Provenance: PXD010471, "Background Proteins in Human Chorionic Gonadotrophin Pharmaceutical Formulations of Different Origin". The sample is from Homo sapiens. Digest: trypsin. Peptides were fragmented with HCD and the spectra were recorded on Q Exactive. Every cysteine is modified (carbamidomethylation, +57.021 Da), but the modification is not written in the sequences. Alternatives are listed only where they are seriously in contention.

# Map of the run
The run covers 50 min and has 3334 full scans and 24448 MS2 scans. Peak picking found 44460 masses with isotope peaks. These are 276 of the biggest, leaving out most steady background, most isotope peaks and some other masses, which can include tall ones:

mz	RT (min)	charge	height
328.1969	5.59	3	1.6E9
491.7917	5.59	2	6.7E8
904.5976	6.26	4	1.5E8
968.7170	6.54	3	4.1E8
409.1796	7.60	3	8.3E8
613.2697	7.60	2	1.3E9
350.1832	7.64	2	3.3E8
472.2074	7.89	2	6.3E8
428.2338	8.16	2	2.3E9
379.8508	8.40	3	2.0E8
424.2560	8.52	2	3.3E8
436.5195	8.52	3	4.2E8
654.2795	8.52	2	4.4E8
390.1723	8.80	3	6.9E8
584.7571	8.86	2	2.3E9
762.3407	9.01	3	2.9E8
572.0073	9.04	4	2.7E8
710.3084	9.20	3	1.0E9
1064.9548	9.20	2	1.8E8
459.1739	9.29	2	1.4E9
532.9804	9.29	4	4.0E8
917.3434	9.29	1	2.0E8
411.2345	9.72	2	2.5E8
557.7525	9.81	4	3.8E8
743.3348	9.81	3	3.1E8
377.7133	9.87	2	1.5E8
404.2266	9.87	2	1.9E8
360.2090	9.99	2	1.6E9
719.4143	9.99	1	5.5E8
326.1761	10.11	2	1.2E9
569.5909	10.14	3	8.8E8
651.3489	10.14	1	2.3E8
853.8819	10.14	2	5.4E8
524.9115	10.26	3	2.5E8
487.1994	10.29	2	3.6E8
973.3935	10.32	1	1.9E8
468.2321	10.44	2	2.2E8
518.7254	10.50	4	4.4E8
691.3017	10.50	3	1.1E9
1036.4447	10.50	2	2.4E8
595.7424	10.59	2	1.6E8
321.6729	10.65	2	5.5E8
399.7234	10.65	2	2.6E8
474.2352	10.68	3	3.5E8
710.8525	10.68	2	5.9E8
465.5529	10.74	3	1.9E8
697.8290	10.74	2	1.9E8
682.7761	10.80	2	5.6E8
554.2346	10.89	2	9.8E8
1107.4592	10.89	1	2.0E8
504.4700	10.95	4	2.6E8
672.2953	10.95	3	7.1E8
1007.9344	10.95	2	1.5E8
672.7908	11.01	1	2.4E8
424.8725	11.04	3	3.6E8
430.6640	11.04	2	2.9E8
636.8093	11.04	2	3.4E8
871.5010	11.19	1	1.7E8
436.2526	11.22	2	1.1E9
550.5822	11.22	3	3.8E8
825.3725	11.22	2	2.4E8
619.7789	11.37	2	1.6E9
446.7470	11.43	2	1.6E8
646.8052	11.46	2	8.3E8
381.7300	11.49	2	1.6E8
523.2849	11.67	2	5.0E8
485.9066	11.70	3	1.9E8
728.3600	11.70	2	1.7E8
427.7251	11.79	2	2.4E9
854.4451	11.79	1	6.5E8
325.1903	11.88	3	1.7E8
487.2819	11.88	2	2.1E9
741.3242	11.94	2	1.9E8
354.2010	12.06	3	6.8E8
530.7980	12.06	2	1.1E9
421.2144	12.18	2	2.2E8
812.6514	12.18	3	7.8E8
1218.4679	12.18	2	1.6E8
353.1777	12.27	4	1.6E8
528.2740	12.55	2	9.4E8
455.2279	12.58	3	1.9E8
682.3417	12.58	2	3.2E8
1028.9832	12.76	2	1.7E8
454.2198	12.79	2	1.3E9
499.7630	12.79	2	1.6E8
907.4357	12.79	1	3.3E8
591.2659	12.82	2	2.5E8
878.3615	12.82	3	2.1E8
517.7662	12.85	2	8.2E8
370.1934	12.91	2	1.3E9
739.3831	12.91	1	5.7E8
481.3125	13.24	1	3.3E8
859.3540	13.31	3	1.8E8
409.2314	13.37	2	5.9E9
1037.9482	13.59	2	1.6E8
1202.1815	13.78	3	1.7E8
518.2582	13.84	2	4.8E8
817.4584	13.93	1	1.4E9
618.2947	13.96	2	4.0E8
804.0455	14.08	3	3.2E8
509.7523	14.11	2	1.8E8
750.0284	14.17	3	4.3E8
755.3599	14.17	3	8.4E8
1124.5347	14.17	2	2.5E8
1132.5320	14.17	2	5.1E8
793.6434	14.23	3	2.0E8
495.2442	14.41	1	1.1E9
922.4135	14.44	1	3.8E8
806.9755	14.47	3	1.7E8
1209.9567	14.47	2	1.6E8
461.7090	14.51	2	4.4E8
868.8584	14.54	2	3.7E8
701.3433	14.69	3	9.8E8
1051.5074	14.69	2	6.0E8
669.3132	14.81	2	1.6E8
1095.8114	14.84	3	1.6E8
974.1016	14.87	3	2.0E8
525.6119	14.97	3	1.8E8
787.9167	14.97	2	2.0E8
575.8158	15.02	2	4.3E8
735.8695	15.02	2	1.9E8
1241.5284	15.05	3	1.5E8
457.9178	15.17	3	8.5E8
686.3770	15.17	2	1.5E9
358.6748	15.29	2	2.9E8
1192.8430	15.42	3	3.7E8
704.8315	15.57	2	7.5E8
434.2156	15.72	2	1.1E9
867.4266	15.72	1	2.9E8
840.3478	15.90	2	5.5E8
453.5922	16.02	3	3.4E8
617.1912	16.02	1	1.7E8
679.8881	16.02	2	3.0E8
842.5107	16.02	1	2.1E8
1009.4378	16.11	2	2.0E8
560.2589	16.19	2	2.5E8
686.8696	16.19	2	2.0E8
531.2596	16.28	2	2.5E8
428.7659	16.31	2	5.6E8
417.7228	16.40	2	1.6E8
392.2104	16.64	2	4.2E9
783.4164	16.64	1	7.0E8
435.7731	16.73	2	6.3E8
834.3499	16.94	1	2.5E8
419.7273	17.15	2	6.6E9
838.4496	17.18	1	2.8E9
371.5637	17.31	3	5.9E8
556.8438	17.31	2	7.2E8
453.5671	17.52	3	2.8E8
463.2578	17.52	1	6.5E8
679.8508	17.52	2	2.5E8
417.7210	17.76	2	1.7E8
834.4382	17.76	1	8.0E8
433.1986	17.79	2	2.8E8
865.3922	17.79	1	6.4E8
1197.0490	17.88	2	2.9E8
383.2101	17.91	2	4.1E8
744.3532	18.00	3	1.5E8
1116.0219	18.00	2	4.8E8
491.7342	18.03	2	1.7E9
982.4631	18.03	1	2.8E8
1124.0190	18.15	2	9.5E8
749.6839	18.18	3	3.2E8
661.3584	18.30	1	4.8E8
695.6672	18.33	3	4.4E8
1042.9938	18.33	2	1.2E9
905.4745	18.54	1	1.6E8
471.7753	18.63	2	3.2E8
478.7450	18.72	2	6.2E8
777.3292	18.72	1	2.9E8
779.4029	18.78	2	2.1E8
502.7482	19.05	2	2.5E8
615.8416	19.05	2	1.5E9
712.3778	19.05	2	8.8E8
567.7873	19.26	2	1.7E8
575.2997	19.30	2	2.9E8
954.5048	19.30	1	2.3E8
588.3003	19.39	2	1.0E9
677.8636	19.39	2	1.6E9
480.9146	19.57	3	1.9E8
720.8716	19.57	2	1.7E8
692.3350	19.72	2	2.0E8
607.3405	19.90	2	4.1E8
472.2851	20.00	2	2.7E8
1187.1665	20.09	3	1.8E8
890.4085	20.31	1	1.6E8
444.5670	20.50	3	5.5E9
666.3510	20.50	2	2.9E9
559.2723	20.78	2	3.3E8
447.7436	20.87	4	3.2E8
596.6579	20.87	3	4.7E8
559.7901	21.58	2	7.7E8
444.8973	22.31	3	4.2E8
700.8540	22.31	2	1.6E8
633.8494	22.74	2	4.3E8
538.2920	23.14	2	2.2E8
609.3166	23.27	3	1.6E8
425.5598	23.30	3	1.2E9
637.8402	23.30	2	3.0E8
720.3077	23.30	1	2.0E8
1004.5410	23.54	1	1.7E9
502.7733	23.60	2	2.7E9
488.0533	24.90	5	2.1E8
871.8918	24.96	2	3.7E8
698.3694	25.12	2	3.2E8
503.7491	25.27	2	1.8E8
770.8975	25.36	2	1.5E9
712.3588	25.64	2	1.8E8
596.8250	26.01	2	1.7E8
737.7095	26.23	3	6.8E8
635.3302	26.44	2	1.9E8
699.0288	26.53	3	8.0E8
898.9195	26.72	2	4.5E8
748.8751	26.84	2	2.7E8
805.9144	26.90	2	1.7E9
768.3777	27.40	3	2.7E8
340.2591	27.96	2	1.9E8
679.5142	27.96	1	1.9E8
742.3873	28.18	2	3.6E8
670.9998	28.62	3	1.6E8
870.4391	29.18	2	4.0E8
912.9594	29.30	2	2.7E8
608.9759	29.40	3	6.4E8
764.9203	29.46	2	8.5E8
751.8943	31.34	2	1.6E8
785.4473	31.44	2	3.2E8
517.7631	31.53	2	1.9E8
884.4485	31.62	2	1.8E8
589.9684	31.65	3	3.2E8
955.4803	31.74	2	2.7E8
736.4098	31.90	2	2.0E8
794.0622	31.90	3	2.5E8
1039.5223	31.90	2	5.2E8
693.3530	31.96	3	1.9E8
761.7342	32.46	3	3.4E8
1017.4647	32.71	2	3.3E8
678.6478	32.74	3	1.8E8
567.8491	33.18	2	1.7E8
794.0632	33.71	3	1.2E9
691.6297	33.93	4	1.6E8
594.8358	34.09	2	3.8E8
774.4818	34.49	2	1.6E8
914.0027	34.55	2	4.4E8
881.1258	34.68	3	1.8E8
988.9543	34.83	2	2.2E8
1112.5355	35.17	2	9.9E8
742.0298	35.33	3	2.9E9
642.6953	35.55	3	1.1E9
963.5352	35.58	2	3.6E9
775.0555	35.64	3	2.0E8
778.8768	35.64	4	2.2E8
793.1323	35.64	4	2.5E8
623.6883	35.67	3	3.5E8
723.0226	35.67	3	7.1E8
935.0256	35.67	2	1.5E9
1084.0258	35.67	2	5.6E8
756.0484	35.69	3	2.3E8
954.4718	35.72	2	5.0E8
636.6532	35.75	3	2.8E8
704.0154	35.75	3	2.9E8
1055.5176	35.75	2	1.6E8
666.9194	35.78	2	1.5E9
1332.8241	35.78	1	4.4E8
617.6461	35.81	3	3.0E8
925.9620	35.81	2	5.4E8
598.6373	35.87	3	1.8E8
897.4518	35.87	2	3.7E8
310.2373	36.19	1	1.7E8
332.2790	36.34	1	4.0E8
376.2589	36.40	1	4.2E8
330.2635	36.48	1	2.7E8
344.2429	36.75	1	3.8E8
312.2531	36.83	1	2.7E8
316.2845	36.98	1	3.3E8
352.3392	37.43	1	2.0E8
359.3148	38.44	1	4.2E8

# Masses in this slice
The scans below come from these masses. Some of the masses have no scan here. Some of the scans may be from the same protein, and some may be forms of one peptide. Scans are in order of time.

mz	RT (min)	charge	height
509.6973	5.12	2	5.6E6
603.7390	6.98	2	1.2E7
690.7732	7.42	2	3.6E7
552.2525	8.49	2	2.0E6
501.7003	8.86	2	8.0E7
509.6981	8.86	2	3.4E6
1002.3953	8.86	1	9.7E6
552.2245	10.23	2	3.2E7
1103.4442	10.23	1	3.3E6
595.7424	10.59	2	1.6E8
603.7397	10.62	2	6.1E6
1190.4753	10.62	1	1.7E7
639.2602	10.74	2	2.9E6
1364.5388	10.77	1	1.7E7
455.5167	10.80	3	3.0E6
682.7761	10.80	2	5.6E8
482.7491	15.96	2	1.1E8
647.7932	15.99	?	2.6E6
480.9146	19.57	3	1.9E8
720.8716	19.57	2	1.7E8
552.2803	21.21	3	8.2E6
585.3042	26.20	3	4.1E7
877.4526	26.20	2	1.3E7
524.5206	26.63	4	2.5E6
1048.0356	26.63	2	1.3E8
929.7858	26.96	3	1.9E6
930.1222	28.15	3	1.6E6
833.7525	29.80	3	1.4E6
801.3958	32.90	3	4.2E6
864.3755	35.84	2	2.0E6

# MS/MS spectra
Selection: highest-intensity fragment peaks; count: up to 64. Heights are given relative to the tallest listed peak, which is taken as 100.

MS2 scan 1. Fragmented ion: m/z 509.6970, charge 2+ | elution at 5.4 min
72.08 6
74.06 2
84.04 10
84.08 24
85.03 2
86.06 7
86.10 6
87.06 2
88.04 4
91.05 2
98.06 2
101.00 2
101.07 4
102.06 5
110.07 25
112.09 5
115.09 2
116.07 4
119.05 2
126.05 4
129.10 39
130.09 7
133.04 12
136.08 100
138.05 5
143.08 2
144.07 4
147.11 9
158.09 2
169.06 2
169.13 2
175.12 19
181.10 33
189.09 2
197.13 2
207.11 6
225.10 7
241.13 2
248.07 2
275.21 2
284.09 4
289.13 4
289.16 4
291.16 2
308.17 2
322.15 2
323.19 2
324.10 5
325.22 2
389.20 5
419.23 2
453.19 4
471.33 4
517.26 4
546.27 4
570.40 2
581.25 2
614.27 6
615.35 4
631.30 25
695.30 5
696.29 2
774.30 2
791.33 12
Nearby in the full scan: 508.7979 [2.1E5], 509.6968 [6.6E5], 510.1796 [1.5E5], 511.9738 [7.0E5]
Fragment ions: y1 +R = 175.12, y2 +M(ox) = 322.15, y3 +M = 453.19, y4 +Q = 581.25, y5 +N = 695.30, b2 +YC = 324.10, y1-NH3 = 158.09, y3-CH4SO = 389.20, y4-CH4SO = 517.26, y5-CH4SO = 631.30, y6-CH4SO = 791.33, imm Q-NH3 = 84.04, imm N = 87.06, imm Q = 101.07, imm R-NH3 = 112.09, imm C(cam) = 133.04, imm Y = 136.08
Peptide call: YCNQMM(ox)R - 45%; alternatively YCNQM(ox)MR - 30%
The site of the modification is ambiguous.
Source protein: Ribonuclease pancreatic (RNASE1, P07998), if the peptide is right

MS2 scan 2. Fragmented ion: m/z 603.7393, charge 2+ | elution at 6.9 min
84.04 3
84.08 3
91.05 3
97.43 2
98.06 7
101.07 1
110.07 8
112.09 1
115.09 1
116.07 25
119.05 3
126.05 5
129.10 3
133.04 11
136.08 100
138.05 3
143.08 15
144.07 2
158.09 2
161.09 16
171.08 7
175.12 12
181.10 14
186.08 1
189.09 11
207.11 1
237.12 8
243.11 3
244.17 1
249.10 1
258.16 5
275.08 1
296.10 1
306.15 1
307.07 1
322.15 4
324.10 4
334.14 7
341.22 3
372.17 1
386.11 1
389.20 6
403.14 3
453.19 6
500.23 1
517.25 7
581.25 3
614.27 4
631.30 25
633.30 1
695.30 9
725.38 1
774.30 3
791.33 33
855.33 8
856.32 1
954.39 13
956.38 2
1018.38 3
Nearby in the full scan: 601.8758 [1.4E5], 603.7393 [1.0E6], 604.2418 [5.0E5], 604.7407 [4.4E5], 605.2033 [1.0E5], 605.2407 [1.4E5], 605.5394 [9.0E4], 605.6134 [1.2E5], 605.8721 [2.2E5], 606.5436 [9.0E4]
Fragment ions: y1 +R = 175.12, y2 +M(ox) = 322.15, y3 +M = 453.19, y4 +Q = 581.25, y5 +N = 695.30, y6 +C = 855.33, y7 +Y = 1018.38, b2 +ST = 189.09, y1-NH3 = 158.09, y2-CH4SO = 258.16, y3-CH4SO = 389.20, y4-CH4SO = 517.25, y5-CH4SO = 631.30, y6-CH4SO = 791.33, y7-CH4SO = 954.39, b2-H2O = 171.08, b3-H2O = 334.14, a2 = 161.09, int. NQ = 243.11, int. CN = 275.08, int. YC-CO = 296.10, int. YC = 324.10, int. CNQ = 403.14, imm Q-NH3 = 84.04, imm Q = 101.07, imm R-NH3 = 112.09, imm C(cam) = 133.04, imm Y = 136.08
Peptide call: STYCNQMM(ox)R - 90%; alternatively STYCNQM(ox)MR - 5%
The site of the modification is ambiguous.
Source protein: Ribonuclease pancreatic (RNASE1, P07998)

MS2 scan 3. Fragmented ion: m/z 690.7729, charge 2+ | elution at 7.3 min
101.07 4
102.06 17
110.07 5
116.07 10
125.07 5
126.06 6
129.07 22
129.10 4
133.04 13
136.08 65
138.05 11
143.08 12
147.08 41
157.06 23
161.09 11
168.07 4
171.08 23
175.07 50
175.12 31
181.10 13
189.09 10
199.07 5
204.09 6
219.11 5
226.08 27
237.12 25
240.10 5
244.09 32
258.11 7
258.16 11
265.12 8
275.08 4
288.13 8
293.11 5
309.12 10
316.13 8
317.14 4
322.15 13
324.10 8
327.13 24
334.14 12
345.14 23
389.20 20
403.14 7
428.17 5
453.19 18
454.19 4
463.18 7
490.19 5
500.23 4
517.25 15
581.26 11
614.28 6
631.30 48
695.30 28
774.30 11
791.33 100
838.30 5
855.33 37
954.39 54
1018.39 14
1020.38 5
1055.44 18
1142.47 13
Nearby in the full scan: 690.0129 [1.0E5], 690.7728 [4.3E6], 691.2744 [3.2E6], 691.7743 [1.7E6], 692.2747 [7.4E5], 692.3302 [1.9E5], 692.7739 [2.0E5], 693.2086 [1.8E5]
Compared with scan 2, this peptide measures about 174.07 Da heavier. The peaks in common include that scan's y1, y2, y3, y4, y5, y6 and y7.
Fragment ions: y1 +R = 175.12, y2 +M(ox) = 322.15, y3 +M = 453.19, y4 +Q = 581.26, y5 +N = 695.30, y6 +C = 855.33, y6^2+ = 428.17, y7 +Y = 1018.39, b2 +SS = 175.07, y2-CH4SO = 258.16, y3-CH4SO = 389.20, y4-CH4SO = 517.25, y5-CH4SO = 631.30, y6-CH4SO = 791.33, y6-NH3 = 838.30, y7-CH4SO = 954.39, y8-CH4SO = 1055.44, y9-CH4SO = 1142.47, b2-H2O = 157.06, b3-H2O = 244.09, b4-H2O = 345.14, a2 = 147.08, imm Q = 101.07, imm C(cam) = 133.04, imm Y = 136.08
Peptide call: SSSTYCNQMM(ox)R - 95%; alternatively SSSTYCNQM(ox)MR - 5%
The site of the modification is ambiguous.
Source protein: Ribonuclease pancreatic (RNASE1, P07998)

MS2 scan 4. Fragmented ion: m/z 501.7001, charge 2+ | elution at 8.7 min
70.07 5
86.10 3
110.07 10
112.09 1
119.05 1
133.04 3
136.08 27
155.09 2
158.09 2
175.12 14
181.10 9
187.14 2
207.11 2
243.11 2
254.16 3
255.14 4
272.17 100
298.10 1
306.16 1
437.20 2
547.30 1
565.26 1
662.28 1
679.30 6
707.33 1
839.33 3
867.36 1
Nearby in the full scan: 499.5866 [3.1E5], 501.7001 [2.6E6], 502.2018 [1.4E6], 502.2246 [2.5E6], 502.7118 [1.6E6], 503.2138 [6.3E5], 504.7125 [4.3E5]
Fragment ions: y1 +R = 175.12, y2 +M = 306.16, y3 +M = 437.20, y4 +Q = 565.26, y5 +N = 679.30, y6 +C = 839.33, y1-NH3 = 158.09, y5-NH3 = 662.28, imm R-NH3 = 112.09, imm C(cam) = 133.04, imm Y = 136.08
Peptide call: YCNQMMR - 99%
Source protein: Ribonuclease pancreatic (RNASE1, P07998)

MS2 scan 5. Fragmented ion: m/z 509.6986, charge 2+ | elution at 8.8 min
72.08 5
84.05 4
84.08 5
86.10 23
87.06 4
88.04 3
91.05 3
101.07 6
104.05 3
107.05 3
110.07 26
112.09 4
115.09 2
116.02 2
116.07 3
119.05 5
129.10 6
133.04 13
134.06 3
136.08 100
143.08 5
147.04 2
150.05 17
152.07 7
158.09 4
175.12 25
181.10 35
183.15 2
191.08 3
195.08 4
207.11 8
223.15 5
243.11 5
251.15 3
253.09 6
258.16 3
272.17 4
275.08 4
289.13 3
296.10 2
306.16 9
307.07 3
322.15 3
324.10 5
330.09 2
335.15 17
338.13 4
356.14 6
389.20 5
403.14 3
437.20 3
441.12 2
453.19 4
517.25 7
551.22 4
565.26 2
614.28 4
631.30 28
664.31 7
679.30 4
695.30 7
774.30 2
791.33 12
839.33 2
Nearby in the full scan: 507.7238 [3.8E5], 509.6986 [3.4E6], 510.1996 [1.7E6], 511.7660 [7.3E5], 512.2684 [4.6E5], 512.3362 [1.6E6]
Fragment ions: y1 +R = 175.12, y2 +M = 306.16, y3 +M(ox) = 453.19, y5 +NQ = 695.30, b2 +YC = 324.10, y1-NH3 = 158.09, y2-NH3 = 289.13, y3-CH4SO = 389.20, y4-CH4SO = 517.25, y5-CH4SO = 631.30, y6-CH4SO = 791.33, a2 = 296.10, int. CNQ = 403.14, imm Q-NH3 = 84.05, imm N = 87.06, imm Q = 101.07, imm M = 104.05, imm R-NH3 = 112.09, imm C(cam) = 133.04, imm Y = 136.08
Peptide call: YCNQM(ox)MR - 50%
Source protein: Ribonuclease pancreatic (RNASE1, P07998), if the peptide is right

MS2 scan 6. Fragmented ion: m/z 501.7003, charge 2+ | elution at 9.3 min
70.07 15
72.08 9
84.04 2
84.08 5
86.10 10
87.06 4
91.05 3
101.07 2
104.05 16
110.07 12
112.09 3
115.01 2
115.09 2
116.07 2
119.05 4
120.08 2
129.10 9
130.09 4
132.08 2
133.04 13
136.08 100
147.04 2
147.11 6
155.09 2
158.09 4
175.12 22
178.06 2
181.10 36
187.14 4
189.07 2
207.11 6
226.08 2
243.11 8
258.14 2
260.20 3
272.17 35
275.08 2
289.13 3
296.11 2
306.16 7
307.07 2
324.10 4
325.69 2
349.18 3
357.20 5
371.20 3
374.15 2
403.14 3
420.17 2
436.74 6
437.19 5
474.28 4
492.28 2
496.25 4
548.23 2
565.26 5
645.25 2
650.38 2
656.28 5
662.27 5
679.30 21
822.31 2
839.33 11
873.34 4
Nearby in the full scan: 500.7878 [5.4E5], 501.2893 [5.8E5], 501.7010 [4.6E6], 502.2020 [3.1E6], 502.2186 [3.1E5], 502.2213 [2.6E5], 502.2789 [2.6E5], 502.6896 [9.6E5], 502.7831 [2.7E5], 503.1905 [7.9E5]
The same precursor as scan 4. The peaks in common include that scan's y1, y2, y4, y5 and y6.
Fragment ions: y1 +R = 175.12, y2 +M = 306.16, y4 +QM = 565.26, y5 +N = 679.30, y6 +C = 839.33, y6^2+ = 420.17, b2 +YC = 324.10, y1-NH3 = 158.09, y2-NH3 = 289.13, y4-NH3 = 548.23, y5-NH3 = 662.27, y6-NH3 = 822.31, a2 = 296.11, int. NQ = 243.11, int. CN = 275.08, int. NQM = 374.15, int. CNQ = 403.14, imm Q-NH3 = 84.04, imm N = 87.06, imm Q = 101.07, imm M = 104.05, imm R-NH3 = 112.09, imm C(cam) = 133.04, imm Y = 136.08
Peptide call: YCNQMMR - 99%
Source protein: Ribonuclease pancreatic (RNASE1, P07998)

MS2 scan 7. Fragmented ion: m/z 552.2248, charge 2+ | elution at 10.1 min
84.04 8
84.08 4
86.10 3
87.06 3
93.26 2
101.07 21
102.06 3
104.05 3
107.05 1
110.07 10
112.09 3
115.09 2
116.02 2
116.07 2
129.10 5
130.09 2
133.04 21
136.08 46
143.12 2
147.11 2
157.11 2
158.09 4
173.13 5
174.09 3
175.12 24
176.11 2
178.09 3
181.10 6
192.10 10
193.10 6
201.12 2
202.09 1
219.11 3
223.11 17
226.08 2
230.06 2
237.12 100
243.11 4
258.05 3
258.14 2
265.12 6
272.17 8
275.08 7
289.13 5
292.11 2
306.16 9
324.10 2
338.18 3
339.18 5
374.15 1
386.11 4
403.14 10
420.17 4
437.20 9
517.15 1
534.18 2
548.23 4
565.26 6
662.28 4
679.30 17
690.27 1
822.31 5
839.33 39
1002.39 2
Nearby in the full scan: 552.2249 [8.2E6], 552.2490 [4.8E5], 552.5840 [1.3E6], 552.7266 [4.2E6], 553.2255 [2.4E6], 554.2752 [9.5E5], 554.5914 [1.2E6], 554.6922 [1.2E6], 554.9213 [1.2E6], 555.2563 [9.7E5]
Relative to scan 6, the neutral mass is about 101.05 Da heavier. The peaks in common include scan 6's y1, y2, y4, y5, y6 and y6^2+.
Fragment ions: y1 +R = 175.12, y2 +M = 306.16, y3 +M = 437.20, y4 +Q = 565.26, y5 +N = 679.30, y6 +C = 839.33, y6^2+ = 420.17, y7 +Y = 1002.39, b2 +TY = 265.12, y1-H2O = 157.11, y1-NH3 = 158.09, y2-NH3 = 289.13, y4-NH3 = 548.23, y5-NH3 = 662.28, y6-NH3 = 822.31, a2 = 237.12, int. NQ = 243.11, int. CN = 275.08, int. YC = 324.10, int. NQM = 374.15, int. CNQ = 403.14, int. CNQM = 534.18, imm Q-NH3 = 84.04, imm N = 87.06, imm Q = 101.07, imm M = 104.05, imm R-NH3 = 112.09, imm C(cam) = 133.04, imm Y = 136.08
Peptide call: TYCNQMMR - 99%
Source protein: Ribonuclease pancreatic (RNASE1, P07998)

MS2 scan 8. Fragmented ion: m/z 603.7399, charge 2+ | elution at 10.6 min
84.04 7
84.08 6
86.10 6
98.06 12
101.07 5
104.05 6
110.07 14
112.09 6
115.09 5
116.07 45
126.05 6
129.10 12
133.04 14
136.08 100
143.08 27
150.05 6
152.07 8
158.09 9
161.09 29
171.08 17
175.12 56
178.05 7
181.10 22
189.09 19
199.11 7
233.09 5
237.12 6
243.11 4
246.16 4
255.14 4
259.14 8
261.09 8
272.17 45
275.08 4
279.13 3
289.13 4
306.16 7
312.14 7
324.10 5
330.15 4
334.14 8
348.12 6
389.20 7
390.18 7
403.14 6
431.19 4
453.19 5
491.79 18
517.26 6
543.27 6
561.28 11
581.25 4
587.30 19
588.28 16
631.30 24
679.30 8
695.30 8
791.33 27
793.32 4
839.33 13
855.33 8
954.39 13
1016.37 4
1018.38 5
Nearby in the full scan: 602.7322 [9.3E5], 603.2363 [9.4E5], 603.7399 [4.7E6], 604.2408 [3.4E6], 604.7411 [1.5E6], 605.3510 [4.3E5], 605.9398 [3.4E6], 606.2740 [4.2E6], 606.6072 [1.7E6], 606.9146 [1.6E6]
The same precursor as scan 2, but 4 min later. A modification may sit on another residue here, which would move the fragments between the two sites. The peaks in common include that scan's b2, y1, y3, y4, y5, y6 and y7.
Fragment ions: y1 +R = 175.12, y2 +M = 306.16, y3 +M(ox) = 453.19, y4 +Q = 581.25, y5 +N = 695.30, y6 +C = 855.33, y7 +Y = 1018.38, b2 +ST = 189.09, y1-NH3 = 158.09, y2-NH3 = 289.13, y3-CH4SO = 389.20, y4-CH4SO = 517.26, y5-CH4SO = 631.30, y6-CH4SO = 791.33, y7-CH4SO = 954.39, b2-H2O = 171.08, b3-H2O = 334.14, a2 = 161.09, int. CNQ = 403.14, imm Q-NH3 = 84.04, imm Q = 101.07, imm M = 104.05, imm R-NH3 = 112.09, imm C(cam) = 133.04, imm Y = 136.08
Peptide call: STYCNQM(ox)MR - 98%
Source protein: Ribonuclease pancreatic (RNASE1, P07998)

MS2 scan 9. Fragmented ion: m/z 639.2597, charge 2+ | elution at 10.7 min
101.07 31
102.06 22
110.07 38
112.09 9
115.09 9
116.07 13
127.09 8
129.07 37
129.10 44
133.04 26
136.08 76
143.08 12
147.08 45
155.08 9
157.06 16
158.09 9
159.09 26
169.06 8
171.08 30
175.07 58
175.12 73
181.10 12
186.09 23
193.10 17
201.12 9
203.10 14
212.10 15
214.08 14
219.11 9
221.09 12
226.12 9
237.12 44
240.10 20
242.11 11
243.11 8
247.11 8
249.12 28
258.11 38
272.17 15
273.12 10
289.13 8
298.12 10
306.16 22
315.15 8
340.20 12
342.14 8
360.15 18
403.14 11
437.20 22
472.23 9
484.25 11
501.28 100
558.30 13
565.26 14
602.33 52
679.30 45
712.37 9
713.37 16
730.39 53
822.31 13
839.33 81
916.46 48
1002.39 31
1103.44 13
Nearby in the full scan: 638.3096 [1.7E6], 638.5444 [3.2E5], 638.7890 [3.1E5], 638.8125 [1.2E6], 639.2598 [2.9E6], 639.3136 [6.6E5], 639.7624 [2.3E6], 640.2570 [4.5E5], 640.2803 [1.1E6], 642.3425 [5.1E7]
Against scan 7, this peptide measures about 174.07 Da heavier. Shared peaks include scan 7's y1, y2, y3, y4, y5, y6 and y7.
Fragment ions: y1 +R = 175.12, y2 +M = 306.16, y3 +M = 437.20, y4 +Q = 565.26, y5 +N = 679.30, y6 +C = 839.33, y7 +Y = 1002.39, y8 +T = 1103.44, b2 +SS = 175.07, y1-NH3 = 158.09, y2-NH3 = 289.13, y6-NH3 = 822.31, b2-H2O = 157.06, b3-H2O = 258.11, a2 = 147.08, int. CNQ = 403.14, imm Q = 101.07, imm R-NH3 = 112.09, imm C(cam) = 133.04, imm Y = 136.08
Peptide call: SSTYCNQMMR - 99%
Source protein: Ribonuclease pancreatic (RNASE1, P07998)

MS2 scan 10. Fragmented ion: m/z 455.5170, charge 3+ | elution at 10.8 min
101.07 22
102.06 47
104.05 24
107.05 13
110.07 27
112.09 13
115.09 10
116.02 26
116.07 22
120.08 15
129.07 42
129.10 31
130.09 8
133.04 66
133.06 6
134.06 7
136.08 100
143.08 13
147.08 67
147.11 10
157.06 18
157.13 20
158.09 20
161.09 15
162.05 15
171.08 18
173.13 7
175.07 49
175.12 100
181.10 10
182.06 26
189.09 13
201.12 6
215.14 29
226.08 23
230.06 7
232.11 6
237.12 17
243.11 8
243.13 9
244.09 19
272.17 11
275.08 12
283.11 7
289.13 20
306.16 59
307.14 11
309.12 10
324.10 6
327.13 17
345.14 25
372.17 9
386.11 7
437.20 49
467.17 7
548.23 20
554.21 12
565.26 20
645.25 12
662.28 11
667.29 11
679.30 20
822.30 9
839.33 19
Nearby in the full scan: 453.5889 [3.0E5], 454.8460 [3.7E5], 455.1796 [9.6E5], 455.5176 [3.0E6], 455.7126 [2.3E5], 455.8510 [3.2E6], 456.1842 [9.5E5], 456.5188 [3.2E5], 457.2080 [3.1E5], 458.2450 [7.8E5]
Relative to scan 3, this peptide measures about 16.00 Da lighter. The peaks in common include scan 3's b2 and y1. Shifted by that mass: scan 3's y2 to 306.16, y3 to 437.20, y4 to 565.26, y5 to 679.30, y6 to 839.33.
Fragment ions: y1 +R = 175.12, y2 +M = 306.16, y3 +M = 437.20, y4 +Q = 565.26, y5 +N = 679.30, y6 +C = 839.33, b2 +SS = 175.07, y1-NH3 = 158.09, y2-NH3 = 289.13, y4-NH3 = 548.23, y5-NH3 = 662.28, y6-NH3 = 822.30, b2-H2O = 157.06, b3-H2O = 244.09, b4-H2O = 345.14, a2 = 147.08, int. ST-CO = 161.09, int. ST-H2O = 171.08, int. ST = 189.09, int. NQ = 243.11, int. CN = 275.08, int. YC = 324.10, imm Q = 101.07, imm M = 104.05, imm R-NH3 = 112.09, imm C(cam) = 133.04, imm Y = 136.08
Peptide call: SSSTYCNQMMR - 99%
Source protein: Ribonuclease pancreatic (RNASE1, P07998)

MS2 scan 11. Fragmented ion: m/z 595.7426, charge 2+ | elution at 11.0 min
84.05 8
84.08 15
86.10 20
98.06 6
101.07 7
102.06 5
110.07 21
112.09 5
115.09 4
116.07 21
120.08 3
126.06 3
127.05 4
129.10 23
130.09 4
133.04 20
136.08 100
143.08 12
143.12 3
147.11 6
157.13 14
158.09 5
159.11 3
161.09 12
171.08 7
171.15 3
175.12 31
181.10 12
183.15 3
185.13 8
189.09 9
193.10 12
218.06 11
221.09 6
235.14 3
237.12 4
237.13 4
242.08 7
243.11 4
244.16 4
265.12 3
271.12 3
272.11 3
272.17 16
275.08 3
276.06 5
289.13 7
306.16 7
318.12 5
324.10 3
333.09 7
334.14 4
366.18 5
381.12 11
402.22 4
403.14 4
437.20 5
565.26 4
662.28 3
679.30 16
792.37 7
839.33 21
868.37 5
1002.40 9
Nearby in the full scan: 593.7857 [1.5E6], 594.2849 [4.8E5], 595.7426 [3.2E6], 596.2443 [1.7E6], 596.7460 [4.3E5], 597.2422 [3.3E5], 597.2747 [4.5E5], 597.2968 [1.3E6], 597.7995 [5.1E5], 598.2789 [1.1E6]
Compared with scan 2, this peptide measures about 15.99 Da lighter. The peaks in common include that scan's b2 and y1. Moved by the same mass: scan 2's y2 to 306.16, y3 to 437.20, y4 to 565.26, y5 to 679.30, y6 to 839.33.
Fragment ions: y1 +R = 175.12, y2 +M = 306.16, y3 +M = 437.20, y4 +Q = 565.26, y5 +N = 679.30, y6 +C = 839.33, y7 +Y = 1002.40, b2 +ST = 189.09, y1-NH3 = 158.09, y2-NH3 = 289.13, y5-NH3 = 662.28, b2-H2O = 171.08, b3-H2O = 334.14, a2 = 161.09, int. CNQ = 403.14, imm Q-NH3 = 84.05, imm Q = 101.07, imm R-NH3 = 112.09, imm C(cam) = 133.04, imm Y = 136.08
Peptide call: STYCNQMMR - 99%
Source protein: Ribonuclease pancreatic (RNASE1, P07998)

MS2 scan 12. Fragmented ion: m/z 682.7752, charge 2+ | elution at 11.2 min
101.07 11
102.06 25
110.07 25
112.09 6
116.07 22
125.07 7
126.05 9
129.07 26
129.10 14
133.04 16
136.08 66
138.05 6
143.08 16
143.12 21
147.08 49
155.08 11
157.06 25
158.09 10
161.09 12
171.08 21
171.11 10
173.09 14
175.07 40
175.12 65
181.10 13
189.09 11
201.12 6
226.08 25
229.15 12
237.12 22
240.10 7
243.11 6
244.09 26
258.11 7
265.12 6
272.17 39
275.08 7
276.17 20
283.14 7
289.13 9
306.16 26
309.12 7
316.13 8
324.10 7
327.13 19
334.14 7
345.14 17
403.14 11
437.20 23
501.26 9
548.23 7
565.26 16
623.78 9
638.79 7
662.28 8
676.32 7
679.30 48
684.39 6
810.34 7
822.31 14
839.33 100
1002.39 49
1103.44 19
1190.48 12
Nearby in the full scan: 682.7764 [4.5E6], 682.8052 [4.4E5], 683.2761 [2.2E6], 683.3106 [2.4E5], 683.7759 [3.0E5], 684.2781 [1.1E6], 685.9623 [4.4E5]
Same neutral mass as scan 10, at another charge and at about the same time. Shared peaks include scan 10's b2, y1, y2, y3, y4, y5 and y6.
Fragment ions: y1 +R = 175.12, y2 +M = 306.16, y3 +M = 437.20, y4 +Q = 565.26, y5 +N = 679.30, y6 +C = 839.33, y7 +Y = 1002.39, y8 +T = 1103.44, y9 +S = 1190.48, b2 +SS = 175.07, y1-NH3 = 158.09, y2-NH3 = 289.13, y4-NH3 = 548.23, y5-NH3 = 662.28, y6-NH3 = 822.31, b2-H2O = 157.06, b3-H2O = 244.09, b4-H2O = 345.14, a2 = 147.08, int. ST-CO = 161.09, int. ST-H2O = 171.08, int. ST = 189.09, int. TY-CO = 237.12, int. NQ = 243.11, int. TY = 265.12, int. CN = 275.08, int. YC = 324.10, int. CNQ = 403.14, imm Q = 101.07, imm R-NH3 = 112.09, imm C(cam) = 133.04, imm Y = 136.08
Peptide call: SSSTYCNQMMR - 99%
Source protein: Ribonuclease pancreatic (RNASE1, P07998)

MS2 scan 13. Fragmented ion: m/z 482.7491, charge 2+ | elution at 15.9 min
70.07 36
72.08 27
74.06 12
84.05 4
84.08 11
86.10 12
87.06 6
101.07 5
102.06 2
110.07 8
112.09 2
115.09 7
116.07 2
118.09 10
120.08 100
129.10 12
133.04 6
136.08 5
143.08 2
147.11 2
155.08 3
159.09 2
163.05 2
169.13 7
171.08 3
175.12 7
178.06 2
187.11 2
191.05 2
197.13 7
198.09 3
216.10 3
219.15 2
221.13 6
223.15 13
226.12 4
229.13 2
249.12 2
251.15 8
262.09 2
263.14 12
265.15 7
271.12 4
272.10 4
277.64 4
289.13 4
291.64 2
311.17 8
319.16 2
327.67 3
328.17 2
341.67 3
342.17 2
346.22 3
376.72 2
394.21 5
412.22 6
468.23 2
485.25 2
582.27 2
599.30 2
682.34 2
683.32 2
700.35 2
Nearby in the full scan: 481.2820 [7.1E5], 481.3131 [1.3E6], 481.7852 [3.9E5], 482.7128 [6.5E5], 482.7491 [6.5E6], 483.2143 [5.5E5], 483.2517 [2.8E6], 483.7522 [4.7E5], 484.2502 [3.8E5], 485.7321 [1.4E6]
Fragment ions: y1 +V = 118.09, y2 +F = 265.15, b2 +CK = 289.13, b4 +PV = 485.25, b5 +N = 599.30, b6 +T = 700.35, b2-H2O = 271.12, b2-NH3 = 272.10, b4-NH3 = 468.23, b5-NH3 = 582.27, b5-NH3^2+ = 291.64, b6-H2O = 682.34, b6-NH3 = 683.32, b6-H2O^2+ = 341.67, b6-NH3^2+ = 342.17, a1 = 133.04, int. PV-CO = 169.13, int. PV = 197.13, int. NT-H2O = 198.09, int. NT = 216.10, int. TF-CO = 221.13, int. TF = 249.12, int. PVN = 311.17, int. PVNT = 412.22, imm P = 70.07, imm V = 72.08, imm T = 74.06, imm K-NH3 = 84.08, imm N = 87.06, imm F = 120.08
Peptide call: CKPVNTFV - 75%
Source protein: Ribonuclease pancreatic (RNASE1, P07998), if the peptide is right

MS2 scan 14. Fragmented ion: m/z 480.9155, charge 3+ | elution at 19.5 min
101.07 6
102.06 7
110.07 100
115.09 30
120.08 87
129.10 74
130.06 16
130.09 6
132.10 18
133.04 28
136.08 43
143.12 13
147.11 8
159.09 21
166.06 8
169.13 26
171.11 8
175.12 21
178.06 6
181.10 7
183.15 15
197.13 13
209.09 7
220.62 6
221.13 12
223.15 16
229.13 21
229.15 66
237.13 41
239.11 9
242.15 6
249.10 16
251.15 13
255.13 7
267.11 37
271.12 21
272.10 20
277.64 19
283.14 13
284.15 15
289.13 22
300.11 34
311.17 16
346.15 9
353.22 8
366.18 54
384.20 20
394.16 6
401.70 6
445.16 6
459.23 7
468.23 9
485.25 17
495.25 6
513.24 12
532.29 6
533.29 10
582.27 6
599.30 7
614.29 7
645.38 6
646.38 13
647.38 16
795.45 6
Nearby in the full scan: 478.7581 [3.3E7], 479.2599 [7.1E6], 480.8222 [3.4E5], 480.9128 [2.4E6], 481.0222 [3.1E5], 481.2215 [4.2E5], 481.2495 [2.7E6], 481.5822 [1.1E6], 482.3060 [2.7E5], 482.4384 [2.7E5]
Fragment ions: y1 +L = 132.10, y2 +P = 229.15, y4 +HE = 495.25, b2 +CK = 289.13, b4 +PV = 485.25, b5 +N = 599.30, b2-H2O = 271.12, b2-NH3 = 272.10, b4-NH3 = 468.23, b5-NH3 = 582.27, a1 = 133.04, int. PVN = 311.17, int. VHE = 366.18, int. FVH = 384.20, int. FVHE = 513.24, imm E = 102.06, imm H = 110.07, imm F = 120.08
Peptide call: CKPVNTFVHEPL - 98%
Source protein: Ribonuclease pancreatic (RNASE1, P07998)

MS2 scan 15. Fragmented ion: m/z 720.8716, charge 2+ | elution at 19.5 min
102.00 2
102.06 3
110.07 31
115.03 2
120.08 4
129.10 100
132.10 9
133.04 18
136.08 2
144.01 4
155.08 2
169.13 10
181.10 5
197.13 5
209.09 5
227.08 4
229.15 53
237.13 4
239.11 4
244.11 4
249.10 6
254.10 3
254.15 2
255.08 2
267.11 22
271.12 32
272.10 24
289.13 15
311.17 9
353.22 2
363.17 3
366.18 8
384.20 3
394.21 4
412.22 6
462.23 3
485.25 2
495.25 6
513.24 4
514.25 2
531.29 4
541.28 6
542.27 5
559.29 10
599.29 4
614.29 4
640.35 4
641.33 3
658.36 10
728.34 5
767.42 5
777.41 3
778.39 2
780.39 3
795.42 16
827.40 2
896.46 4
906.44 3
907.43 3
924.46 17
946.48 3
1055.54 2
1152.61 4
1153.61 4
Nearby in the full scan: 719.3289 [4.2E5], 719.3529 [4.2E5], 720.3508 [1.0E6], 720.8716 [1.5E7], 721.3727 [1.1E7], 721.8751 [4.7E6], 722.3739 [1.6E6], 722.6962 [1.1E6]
The same neutral mass as scan 14, in a different charge state and at about the same time. The peaks in common include scan 14's b2, b4, b5, y1, y2 and y4.
Fragment ions: y1 +L = 132.10, y2 +P = 229.15, y4 +HE = 495.25, y9 = 1055.54, y10 +P = 1152.61, b2 +CK = 289.13, b4 +PV = 485.25, b5 +N = 599.29, b8 +TFV = 946.48, b9^2+ +H = 542.27, b2-H2O = 271.12, b2-NH3 = 272.10, a1 = 133.04, int. PVN = 311.17, int. NTF = 363.17, int. VHE = 366.18, int. FVH = 384.20, int. PVNT = 412.22, int. VNTF = 462.23, int. FVHE = 513.24, int. PVNTF = 559.29, imm E = 102.06, imm H = 110.07, imm F = 120.08, y10 13C = 1153.61
Peptide call: CKPVNTFVHEPL - 99%
Source protein: Ribonuclease pancreatic (RNASE1, P07998)

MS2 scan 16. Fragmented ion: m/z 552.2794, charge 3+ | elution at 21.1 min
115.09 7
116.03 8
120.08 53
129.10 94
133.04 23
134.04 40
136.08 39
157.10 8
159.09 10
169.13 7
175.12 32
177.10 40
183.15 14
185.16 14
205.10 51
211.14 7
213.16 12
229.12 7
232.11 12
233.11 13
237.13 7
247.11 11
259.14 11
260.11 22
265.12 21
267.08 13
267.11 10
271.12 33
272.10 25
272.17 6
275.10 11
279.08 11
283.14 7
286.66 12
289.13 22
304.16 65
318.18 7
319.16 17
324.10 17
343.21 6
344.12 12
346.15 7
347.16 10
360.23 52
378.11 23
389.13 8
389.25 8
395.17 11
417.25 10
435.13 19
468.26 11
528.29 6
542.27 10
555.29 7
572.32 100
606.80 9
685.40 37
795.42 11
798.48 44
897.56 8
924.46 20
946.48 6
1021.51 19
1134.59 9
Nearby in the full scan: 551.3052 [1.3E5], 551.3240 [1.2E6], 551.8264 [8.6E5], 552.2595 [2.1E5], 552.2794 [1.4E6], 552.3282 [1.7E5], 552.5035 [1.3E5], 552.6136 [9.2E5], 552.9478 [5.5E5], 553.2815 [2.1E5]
Against scan 15, the neutral mass is about 214.09 Da heavier. Recurring here: scan 15's b2, b8 and b9^2+.
Fragment ions: y1 +D = 134.04, y2 +V = 233.11, b2 +CK = 289.13, b8 = 946.48, b9^2+ +H = 542.27, b10^2+ +E = 606.80, y1-H2O = 116.03, b2-H2O = 271.12, b2-NH3 = 272.10, a1 = 133.04, imm F = 120.08
Peptide call: CKPVNTFVHEPLVD - 70%
Source protein: Ribonuclease pancreatic (RNASE1, P07998), if the peptide is right

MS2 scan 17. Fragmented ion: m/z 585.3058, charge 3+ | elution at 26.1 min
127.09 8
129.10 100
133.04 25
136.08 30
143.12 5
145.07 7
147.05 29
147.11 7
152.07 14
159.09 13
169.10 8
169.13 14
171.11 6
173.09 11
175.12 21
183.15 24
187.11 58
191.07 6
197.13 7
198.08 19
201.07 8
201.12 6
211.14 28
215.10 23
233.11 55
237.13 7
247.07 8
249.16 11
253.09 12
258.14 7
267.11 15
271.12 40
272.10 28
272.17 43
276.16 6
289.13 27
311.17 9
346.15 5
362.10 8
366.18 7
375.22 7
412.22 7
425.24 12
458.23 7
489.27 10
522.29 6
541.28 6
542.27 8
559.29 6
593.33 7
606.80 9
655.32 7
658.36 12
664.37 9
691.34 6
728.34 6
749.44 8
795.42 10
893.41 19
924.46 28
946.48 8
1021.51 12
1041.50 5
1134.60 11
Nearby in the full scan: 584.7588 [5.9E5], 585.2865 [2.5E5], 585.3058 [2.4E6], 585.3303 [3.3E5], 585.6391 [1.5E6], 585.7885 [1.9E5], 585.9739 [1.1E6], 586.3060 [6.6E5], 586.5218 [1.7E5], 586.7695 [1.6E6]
Against scan 15, this peptide measures about 313.17 Da heavier. The peaks in common include scan 15's b2, b8 and b9^2+.
Fragment ions: y2 +DV = 233.11, b2 +CK = 289.13, b2^2+ = 145.07, b8 = 946.48, b9^2+ +H = 542.27, b10^2+ +E = 606.80, b11^2+ +P = 655.32, y2-H2O = 215.10, b2-H2O = 271.12, b2-NH3 = 272.10, a1 = 133.04, int. PVN = 311.17, int. VHE = 366.18, int. PVNT = 412.22, int. PLVD = 425.24, int. PVNTFV = 658.36
Peptide call: CKPVNTFVHEPLVDV - 70%
Source protein: Ribonuclease pancreatic (RNASE1, P07998), if the peptide is right

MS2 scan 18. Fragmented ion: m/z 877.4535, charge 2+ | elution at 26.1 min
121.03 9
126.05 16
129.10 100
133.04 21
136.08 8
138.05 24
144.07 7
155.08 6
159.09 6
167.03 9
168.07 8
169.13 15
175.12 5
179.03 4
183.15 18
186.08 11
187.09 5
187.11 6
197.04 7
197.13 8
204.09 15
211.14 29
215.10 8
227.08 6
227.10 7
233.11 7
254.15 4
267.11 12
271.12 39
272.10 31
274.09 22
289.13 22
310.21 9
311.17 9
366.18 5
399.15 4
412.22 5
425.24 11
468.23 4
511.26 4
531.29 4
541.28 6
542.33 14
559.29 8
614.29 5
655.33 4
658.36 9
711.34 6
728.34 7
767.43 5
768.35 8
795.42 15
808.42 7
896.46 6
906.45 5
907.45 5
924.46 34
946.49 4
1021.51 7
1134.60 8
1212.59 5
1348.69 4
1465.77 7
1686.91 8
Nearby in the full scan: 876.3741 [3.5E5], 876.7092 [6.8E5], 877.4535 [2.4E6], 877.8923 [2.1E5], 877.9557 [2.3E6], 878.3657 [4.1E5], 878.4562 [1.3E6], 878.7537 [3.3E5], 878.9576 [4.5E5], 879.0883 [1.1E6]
Against scan 15, this peptide measures about 313.16 Da heavier. Shared peaks include scan 15's b2 and b8. Moved by the same mass: that scan's y2 to 542.33 (y5 here), y4 to 808.42 (y7 here), y10 to 1465.77 (y13 here).
Fragment ions: y2 +DV = 233.11, y5 +PLV = 542.33, y7 +HE = 808.42, y13 = 1465.77, b2 +CK = 289.13, b8 = 946.49, b10 +HE = 1212.59, b11^2+ +P = 655.33, y2-H2O = 215.10, b2-H2O = 271.12, b2-NH3 = 272.10, b4-NH3 = 468.23, a1 = 133.04, int. PLV = 310.21, int. PVN = 311.17, int. VHE = 366.18, int. PVNT = 412.22, int. PLVD = 425.24, int. PVNTF = 559.29, int. PVNTFV = 658.36
Peptide call: CKPVNTFVHEPLVDV - 70%
Source protein: Ribonuclease pancreatic (RNASE1, P07998), if the peptide is right

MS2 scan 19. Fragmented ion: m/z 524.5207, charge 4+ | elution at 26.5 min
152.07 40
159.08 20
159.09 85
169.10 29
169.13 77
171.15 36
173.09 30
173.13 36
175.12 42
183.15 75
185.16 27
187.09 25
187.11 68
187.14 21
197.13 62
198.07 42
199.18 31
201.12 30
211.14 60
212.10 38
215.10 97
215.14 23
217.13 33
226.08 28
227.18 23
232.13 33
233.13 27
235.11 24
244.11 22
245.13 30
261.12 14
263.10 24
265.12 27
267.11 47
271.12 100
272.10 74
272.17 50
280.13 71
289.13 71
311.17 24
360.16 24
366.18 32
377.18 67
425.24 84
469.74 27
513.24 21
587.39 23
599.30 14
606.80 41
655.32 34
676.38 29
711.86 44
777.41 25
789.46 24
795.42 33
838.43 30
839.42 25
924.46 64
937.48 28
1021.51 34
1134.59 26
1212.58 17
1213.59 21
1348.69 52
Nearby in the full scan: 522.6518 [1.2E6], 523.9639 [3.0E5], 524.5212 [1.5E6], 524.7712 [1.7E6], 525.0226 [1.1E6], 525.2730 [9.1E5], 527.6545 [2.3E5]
Fragment ions: y2 +NV = 232.13, b2 +CK = 289.13, b5 +PVN = 599.30, b10 = 1212.58, b10^2+ = 606.80, b11^2+ +P = 655.32, b12^2+ +L = 711.86, y2-NH3 = 215.10, b2-H2O = 271.12, b2-NH3 = 272.10, int. PVN = 311.17, int. VHE = 366.18, int. PLVD = 425.24, int. FVHE = 513.24
Peptide call: CKPVNTFVHEPLVDVQNV - 85%
Source protein: Ribonuclease pancreatic (RNASE1, P07998)

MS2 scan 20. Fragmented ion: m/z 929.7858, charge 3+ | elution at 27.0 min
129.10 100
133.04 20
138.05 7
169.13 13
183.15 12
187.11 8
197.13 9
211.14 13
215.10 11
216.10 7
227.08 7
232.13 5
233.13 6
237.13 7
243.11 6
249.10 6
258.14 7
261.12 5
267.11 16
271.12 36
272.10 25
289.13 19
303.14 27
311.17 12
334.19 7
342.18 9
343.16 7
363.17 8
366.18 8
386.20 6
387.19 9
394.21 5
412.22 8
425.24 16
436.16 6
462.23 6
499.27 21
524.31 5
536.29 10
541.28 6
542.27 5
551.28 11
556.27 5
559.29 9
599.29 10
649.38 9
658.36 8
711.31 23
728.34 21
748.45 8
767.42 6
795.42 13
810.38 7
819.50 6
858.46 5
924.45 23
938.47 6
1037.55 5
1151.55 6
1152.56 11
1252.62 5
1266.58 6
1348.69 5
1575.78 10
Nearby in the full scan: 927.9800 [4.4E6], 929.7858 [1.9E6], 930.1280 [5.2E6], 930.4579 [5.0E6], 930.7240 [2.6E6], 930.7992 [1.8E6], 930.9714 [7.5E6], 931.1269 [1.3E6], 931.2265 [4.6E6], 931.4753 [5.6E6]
Compared with scan 15, the neutral mass is about 1346.61 Da heavier. Recurring here: that scan's b2, b5 and b9^2+. Shifted by that mass: that scan's y2 to 1575.78 (y13 here).
Fragment ions: y4 = 551.28, y5 +C = 711.31, y6 +V = 810.38, y9 +VQN = 1151.55, y10 +D = 1266.58, y13 +PLV = 1575.78, b2 +CK = 289.13, b5 +PVN = 599.29, b9^2+ = 542.27, y1-H2O = 129.10, y2-H2O = 258.14, y3-H2O = 386.20, y3-NH3 = 387.19, b2-H2O = 271.12, b2-NH3 = 272.10, a1 = 133.04, int. PVN = 311.17, int. VQN = 342.18, int. NTF = 363.17, int. VHE = 366.18, int. PVNT = 412.22, int. PLVD = 425.24, int. CFQ = 436.16, int. VNTF = 462.23, int. PLVDV = 524.31, int. PVNTF = 559.29, int. PVNTFV = 658.36
Peptide call: CKPVNTFVHEPLVDVQNVCFQEK - 90%
Source protein: Ribonuclease pancreatic (RNASE1, P07998)

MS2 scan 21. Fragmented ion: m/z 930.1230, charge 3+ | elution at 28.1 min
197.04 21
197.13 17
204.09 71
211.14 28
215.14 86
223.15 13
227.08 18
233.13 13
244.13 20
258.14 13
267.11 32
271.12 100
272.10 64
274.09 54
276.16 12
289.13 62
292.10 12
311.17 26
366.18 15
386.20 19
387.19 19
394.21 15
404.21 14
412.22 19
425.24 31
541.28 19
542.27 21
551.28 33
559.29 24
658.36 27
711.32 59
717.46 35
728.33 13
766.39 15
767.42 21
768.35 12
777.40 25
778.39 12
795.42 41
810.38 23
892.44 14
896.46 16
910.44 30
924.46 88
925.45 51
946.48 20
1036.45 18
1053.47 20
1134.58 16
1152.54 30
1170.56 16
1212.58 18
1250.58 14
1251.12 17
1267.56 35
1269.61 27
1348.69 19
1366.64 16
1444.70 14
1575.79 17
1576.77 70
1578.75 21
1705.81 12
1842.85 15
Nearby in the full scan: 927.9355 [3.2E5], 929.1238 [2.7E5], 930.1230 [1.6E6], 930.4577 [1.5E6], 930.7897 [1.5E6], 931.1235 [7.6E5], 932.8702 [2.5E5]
Against scan 20, this peptide measures about 1.01 Da heavier. Recurring here: scan 20's b2, b9^2+, y4, y5 and y6. Shifted by that mass: that scan's y9 to 1152.54, y13 to 1576.77.
Fragment ions: y2 +EK = 276.16, y3 +Q = 404.21, y4 +F = 551.28, y5 +C = 711.32, y6 +V = 810.38, y8 +QN(deam) = 1053.47, y9 +V = 1152.54, y10 +D = 1267.56, y11 +V = 1366.64, y13 +PL = 1576.77, y14 +E = 1705.81, y15 +H = 1842.85, b2 +CK = 289.13, b8 = 946.48, b9^2+ +H = 542.27, b10 +E = 1212.58, y2-H2O = 258.14, y3-H2O = 386.20, y3-NH3 = 387.19, y8-NH3 = 1036.45, b2-H2O = 271.12, b2-NH3 = 272.10, parent-NH3^3+ = 924.46, int. PV = 197.13, int. PL = 211.14, int. HE = 267.11, int. PVN = 311.17, int. VHE = 366.18, int. PVNT = 412.22, int. PLVD = 425.24, int. PVNTF = 559.29, int. PVNTFV = 658.36
Peptide call: CKPVNTFVHEPLVDVQN(deam)VCFQEK - 75%; alternatively CKPVNTFVHEPLVDVQ(deam)NVCFQEK - 25%
The site of the modification is ambiguous.
Source protein: Ribonuclease pancreatic (RNASE1, P07998)

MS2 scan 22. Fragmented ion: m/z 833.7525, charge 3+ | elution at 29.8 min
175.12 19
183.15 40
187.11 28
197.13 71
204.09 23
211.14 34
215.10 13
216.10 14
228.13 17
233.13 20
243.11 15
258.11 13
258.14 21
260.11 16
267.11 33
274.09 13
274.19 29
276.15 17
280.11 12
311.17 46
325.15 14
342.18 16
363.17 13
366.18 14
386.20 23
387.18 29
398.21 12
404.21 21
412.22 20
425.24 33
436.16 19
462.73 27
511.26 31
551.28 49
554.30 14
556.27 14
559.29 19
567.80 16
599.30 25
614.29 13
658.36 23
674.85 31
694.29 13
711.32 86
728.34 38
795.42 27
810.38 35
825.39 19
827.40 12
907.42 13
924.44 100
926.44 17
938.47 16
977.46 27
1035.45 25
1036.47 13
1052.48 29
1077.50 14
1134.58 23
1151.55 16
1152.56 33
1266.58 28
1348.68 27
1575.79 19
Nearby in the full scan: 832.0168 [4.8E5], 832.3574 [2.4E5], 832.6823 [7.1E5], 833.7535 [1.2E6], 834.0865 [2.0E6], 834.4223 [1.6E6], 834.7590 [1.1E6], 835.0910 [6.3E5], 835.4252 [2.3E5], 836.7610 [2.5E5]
Against scan 20, the neutral mass is about 288.10 Da lighter. Recurring here: scan 20's y4, y5, y6, y9 and y10.
Fragment ions: y2 +EK = 276.15, y3 +Q = 404.21, y4 +F = 551.28, y5 +C = 711.32, y6 +V = 810.38, y8 +QN = 1052.48, y9 +V = 1151.55, y10 +D = 1266.58, b2 +PV = 197.13, b3 +N = 311.17, b4 +T = 412.22, b5 +F = 559.29, b6 +V = 658.36, b7 +H = 795.42, b7^2+ = 398.21, b8 +E = 924.44, b8^2+ = 462.73, b9^2+ +P = 511.26, b10 +L = 1134.58, b10^2+ = 567.80, b12 +VD = 1348.68, b12^2+ = 674.85, y2-H2O = 258.14, y3-H2O = 386.20, y3-NH3 = 387.18, y5-NH3 = 694.29, y8-NH3 = 1035.45, b8-NH3 = 907.42, int. PL-CO = 183.15, int. VD-CO = 187.11, int. PL = 211.14, int. VD = 215.10, int. NT = 216.10, int. VQ = 228.13, int. QN = 243.11, int. QE = 258.11, int. VC = 260.11, int. HE = 267.11, int. VQN = 342.18, int. NTF = 363.17, int. VHE = 366.18, int. PLVD = 425.24, int. CFQ = 436.16
Peptide call: PVNTFVHEPLVDVQNVCFQEK - 99%
Source protein: Ribonuclease pancreatic (RNASE1, P07998)

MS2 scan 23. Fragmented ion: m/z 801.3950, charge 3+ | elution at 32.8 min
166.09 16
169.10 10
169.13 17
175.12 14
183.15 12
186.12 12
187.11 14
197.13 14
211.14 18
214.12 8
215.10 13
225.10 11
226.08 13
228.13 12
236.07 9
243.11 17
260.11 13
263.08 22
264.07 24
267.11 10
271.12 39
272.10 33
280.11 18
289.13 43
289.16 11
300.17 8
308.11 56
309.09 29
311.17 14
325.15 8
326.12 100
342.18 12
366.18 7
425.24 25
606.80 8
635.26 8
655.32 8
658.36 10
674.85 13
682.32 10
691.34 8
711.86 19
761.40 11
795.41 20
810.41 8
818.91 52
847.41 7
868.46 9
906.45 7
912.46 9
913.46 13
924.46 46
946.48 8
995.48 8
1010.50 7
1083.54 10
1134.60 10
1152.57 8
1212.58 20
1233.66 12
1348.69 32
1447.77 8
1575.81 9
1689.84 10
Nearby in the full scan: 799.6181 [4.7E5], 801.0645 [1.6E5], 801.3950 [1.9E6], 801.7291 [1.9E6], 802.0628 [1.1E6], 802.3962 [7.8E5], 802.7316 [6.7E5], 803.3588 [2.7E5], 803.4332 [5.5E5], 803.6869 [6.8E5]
Relative to scan 19, this peptide measures about 307.11 Da heavier. The peaks in common include scan 19's b2, b10, b10^2+, b11^2+ and b12^2+.
Fragment ions: y1 +F = 166.09, y2 +C = 326.12, b2 +CK = 289.13, b7 = 847.41, b8 +V = 946.48, b9 +H = 1083.54, b10 +E = 1212.58, b10^2+ = 606.80, b11^2+ +P = 655.32, b12^2+ +L = 711.86, b13^2+ +V = 761.40, b14^2+ +D = 818.91, b15^2+ +V = 868.46, y2-H2O = 308.11, b2-H2O = 271.12, b2-NH3 = 272.10, b14-NH3^2+ = 810.41, int. PVN = 311.17, int. VQN = 342.18, int. VHE = 366.18, int. PLVD = 425.24, int. PVNTFV = 658.36
Peptide call: CKPVNTFVHEPLVDVQNVCF - 99%
Source protein: Ribonuclease pancreatic (RNASE1, P07998)

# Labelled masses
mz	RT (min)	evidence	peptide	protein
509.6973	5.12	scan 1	YCNQMM(ox)R (only a guess)	RNASE1, if the peptide is right
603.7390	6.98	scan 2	STYCNQMM(ox)R (site uncertain)	RNASE1
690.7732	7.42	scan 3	SSSTYCNQMM(ox)R (site uncertain)	RNASE1
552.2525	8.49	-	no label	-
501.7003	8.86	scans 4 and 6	YCNQMMR	RNASE1
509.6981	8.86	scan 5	YCNQM(ox)MR (only a guess)	RNASE1, if the peptide is right
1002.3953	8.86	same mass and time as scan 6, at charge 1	YCNQMMR	RNASE1
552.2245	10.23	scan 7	TYCNQMMR	RNASE1
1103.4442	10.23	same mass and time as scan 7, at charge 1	TYCNQMMR	RNASE1
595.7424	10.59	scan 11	STYCNQMMR	RNASE1
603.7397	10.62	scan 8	STYCNQM(ox)MR	RNASE1
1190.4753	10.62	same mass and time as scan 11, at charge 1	STYCNQMMR	RNASE1
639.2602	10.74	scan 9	SSTYCNQMMR	RNASE1
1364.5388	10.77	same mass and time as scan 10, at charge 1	SSSTYCNQMMR	RNASE1
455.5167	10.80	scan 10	SSSTYCNQMMR	RNASE1
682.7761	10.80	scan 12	SSSTYCNQMMR	RNASE1
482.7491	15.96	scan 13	CKPVNTFV (uncertain)	RNASE1, if the peptide is right
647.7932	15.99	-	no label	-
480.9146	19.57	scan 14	CKPVNTFVHEPL	RNASE1
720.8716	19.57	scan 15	CKPVNTFVHEPL	RNASE1
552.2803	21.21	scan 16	CKPVNTFVHEPLVD (uncertain)	RNASE1, if the peptide is right
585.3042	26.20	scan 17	CKPVNTFVHEPLVDV (uncertain)	RNASE1, if the peptide is right
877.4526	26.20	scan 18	CKPVNTFVHEPLVDV (uncertain)	RNASE1, if the peptide is right
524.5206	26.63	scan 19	CKPVNTFVHEPLVDVQNV	RNASE1
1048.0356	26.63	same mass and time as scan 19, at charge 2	CKPVNTFVHEPLVDVQNV	RNASE1
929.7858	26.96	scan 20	CKPVNTFVHEPLVDVQNVCFQEK	RNASE1
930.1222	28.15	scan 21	CKPVNTFVHEPLVDVQN(deam)VCFQEK (site uncertain)	RNASE1
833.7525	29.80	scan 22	PVNTFVHEPLVDVQNVCFQEK	RNASE1
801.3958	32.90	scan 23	CKPVNTFVHEPLVDVQNVCF	RNASE1
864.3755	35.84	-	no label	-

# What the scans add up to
- Scans 2, 3, 4, 6, 7, 8, 9, 10, 11, 12, 14, 15, 19, 20, 21, 22 and 23: 10 peptides of Ribonuclease pancreatic (RNASE1, P07998). These scans cover residues 49-59 and 68-90 of its 156 residues. Scans 1, 5, 13, 16, 17 and 18 may belong here too.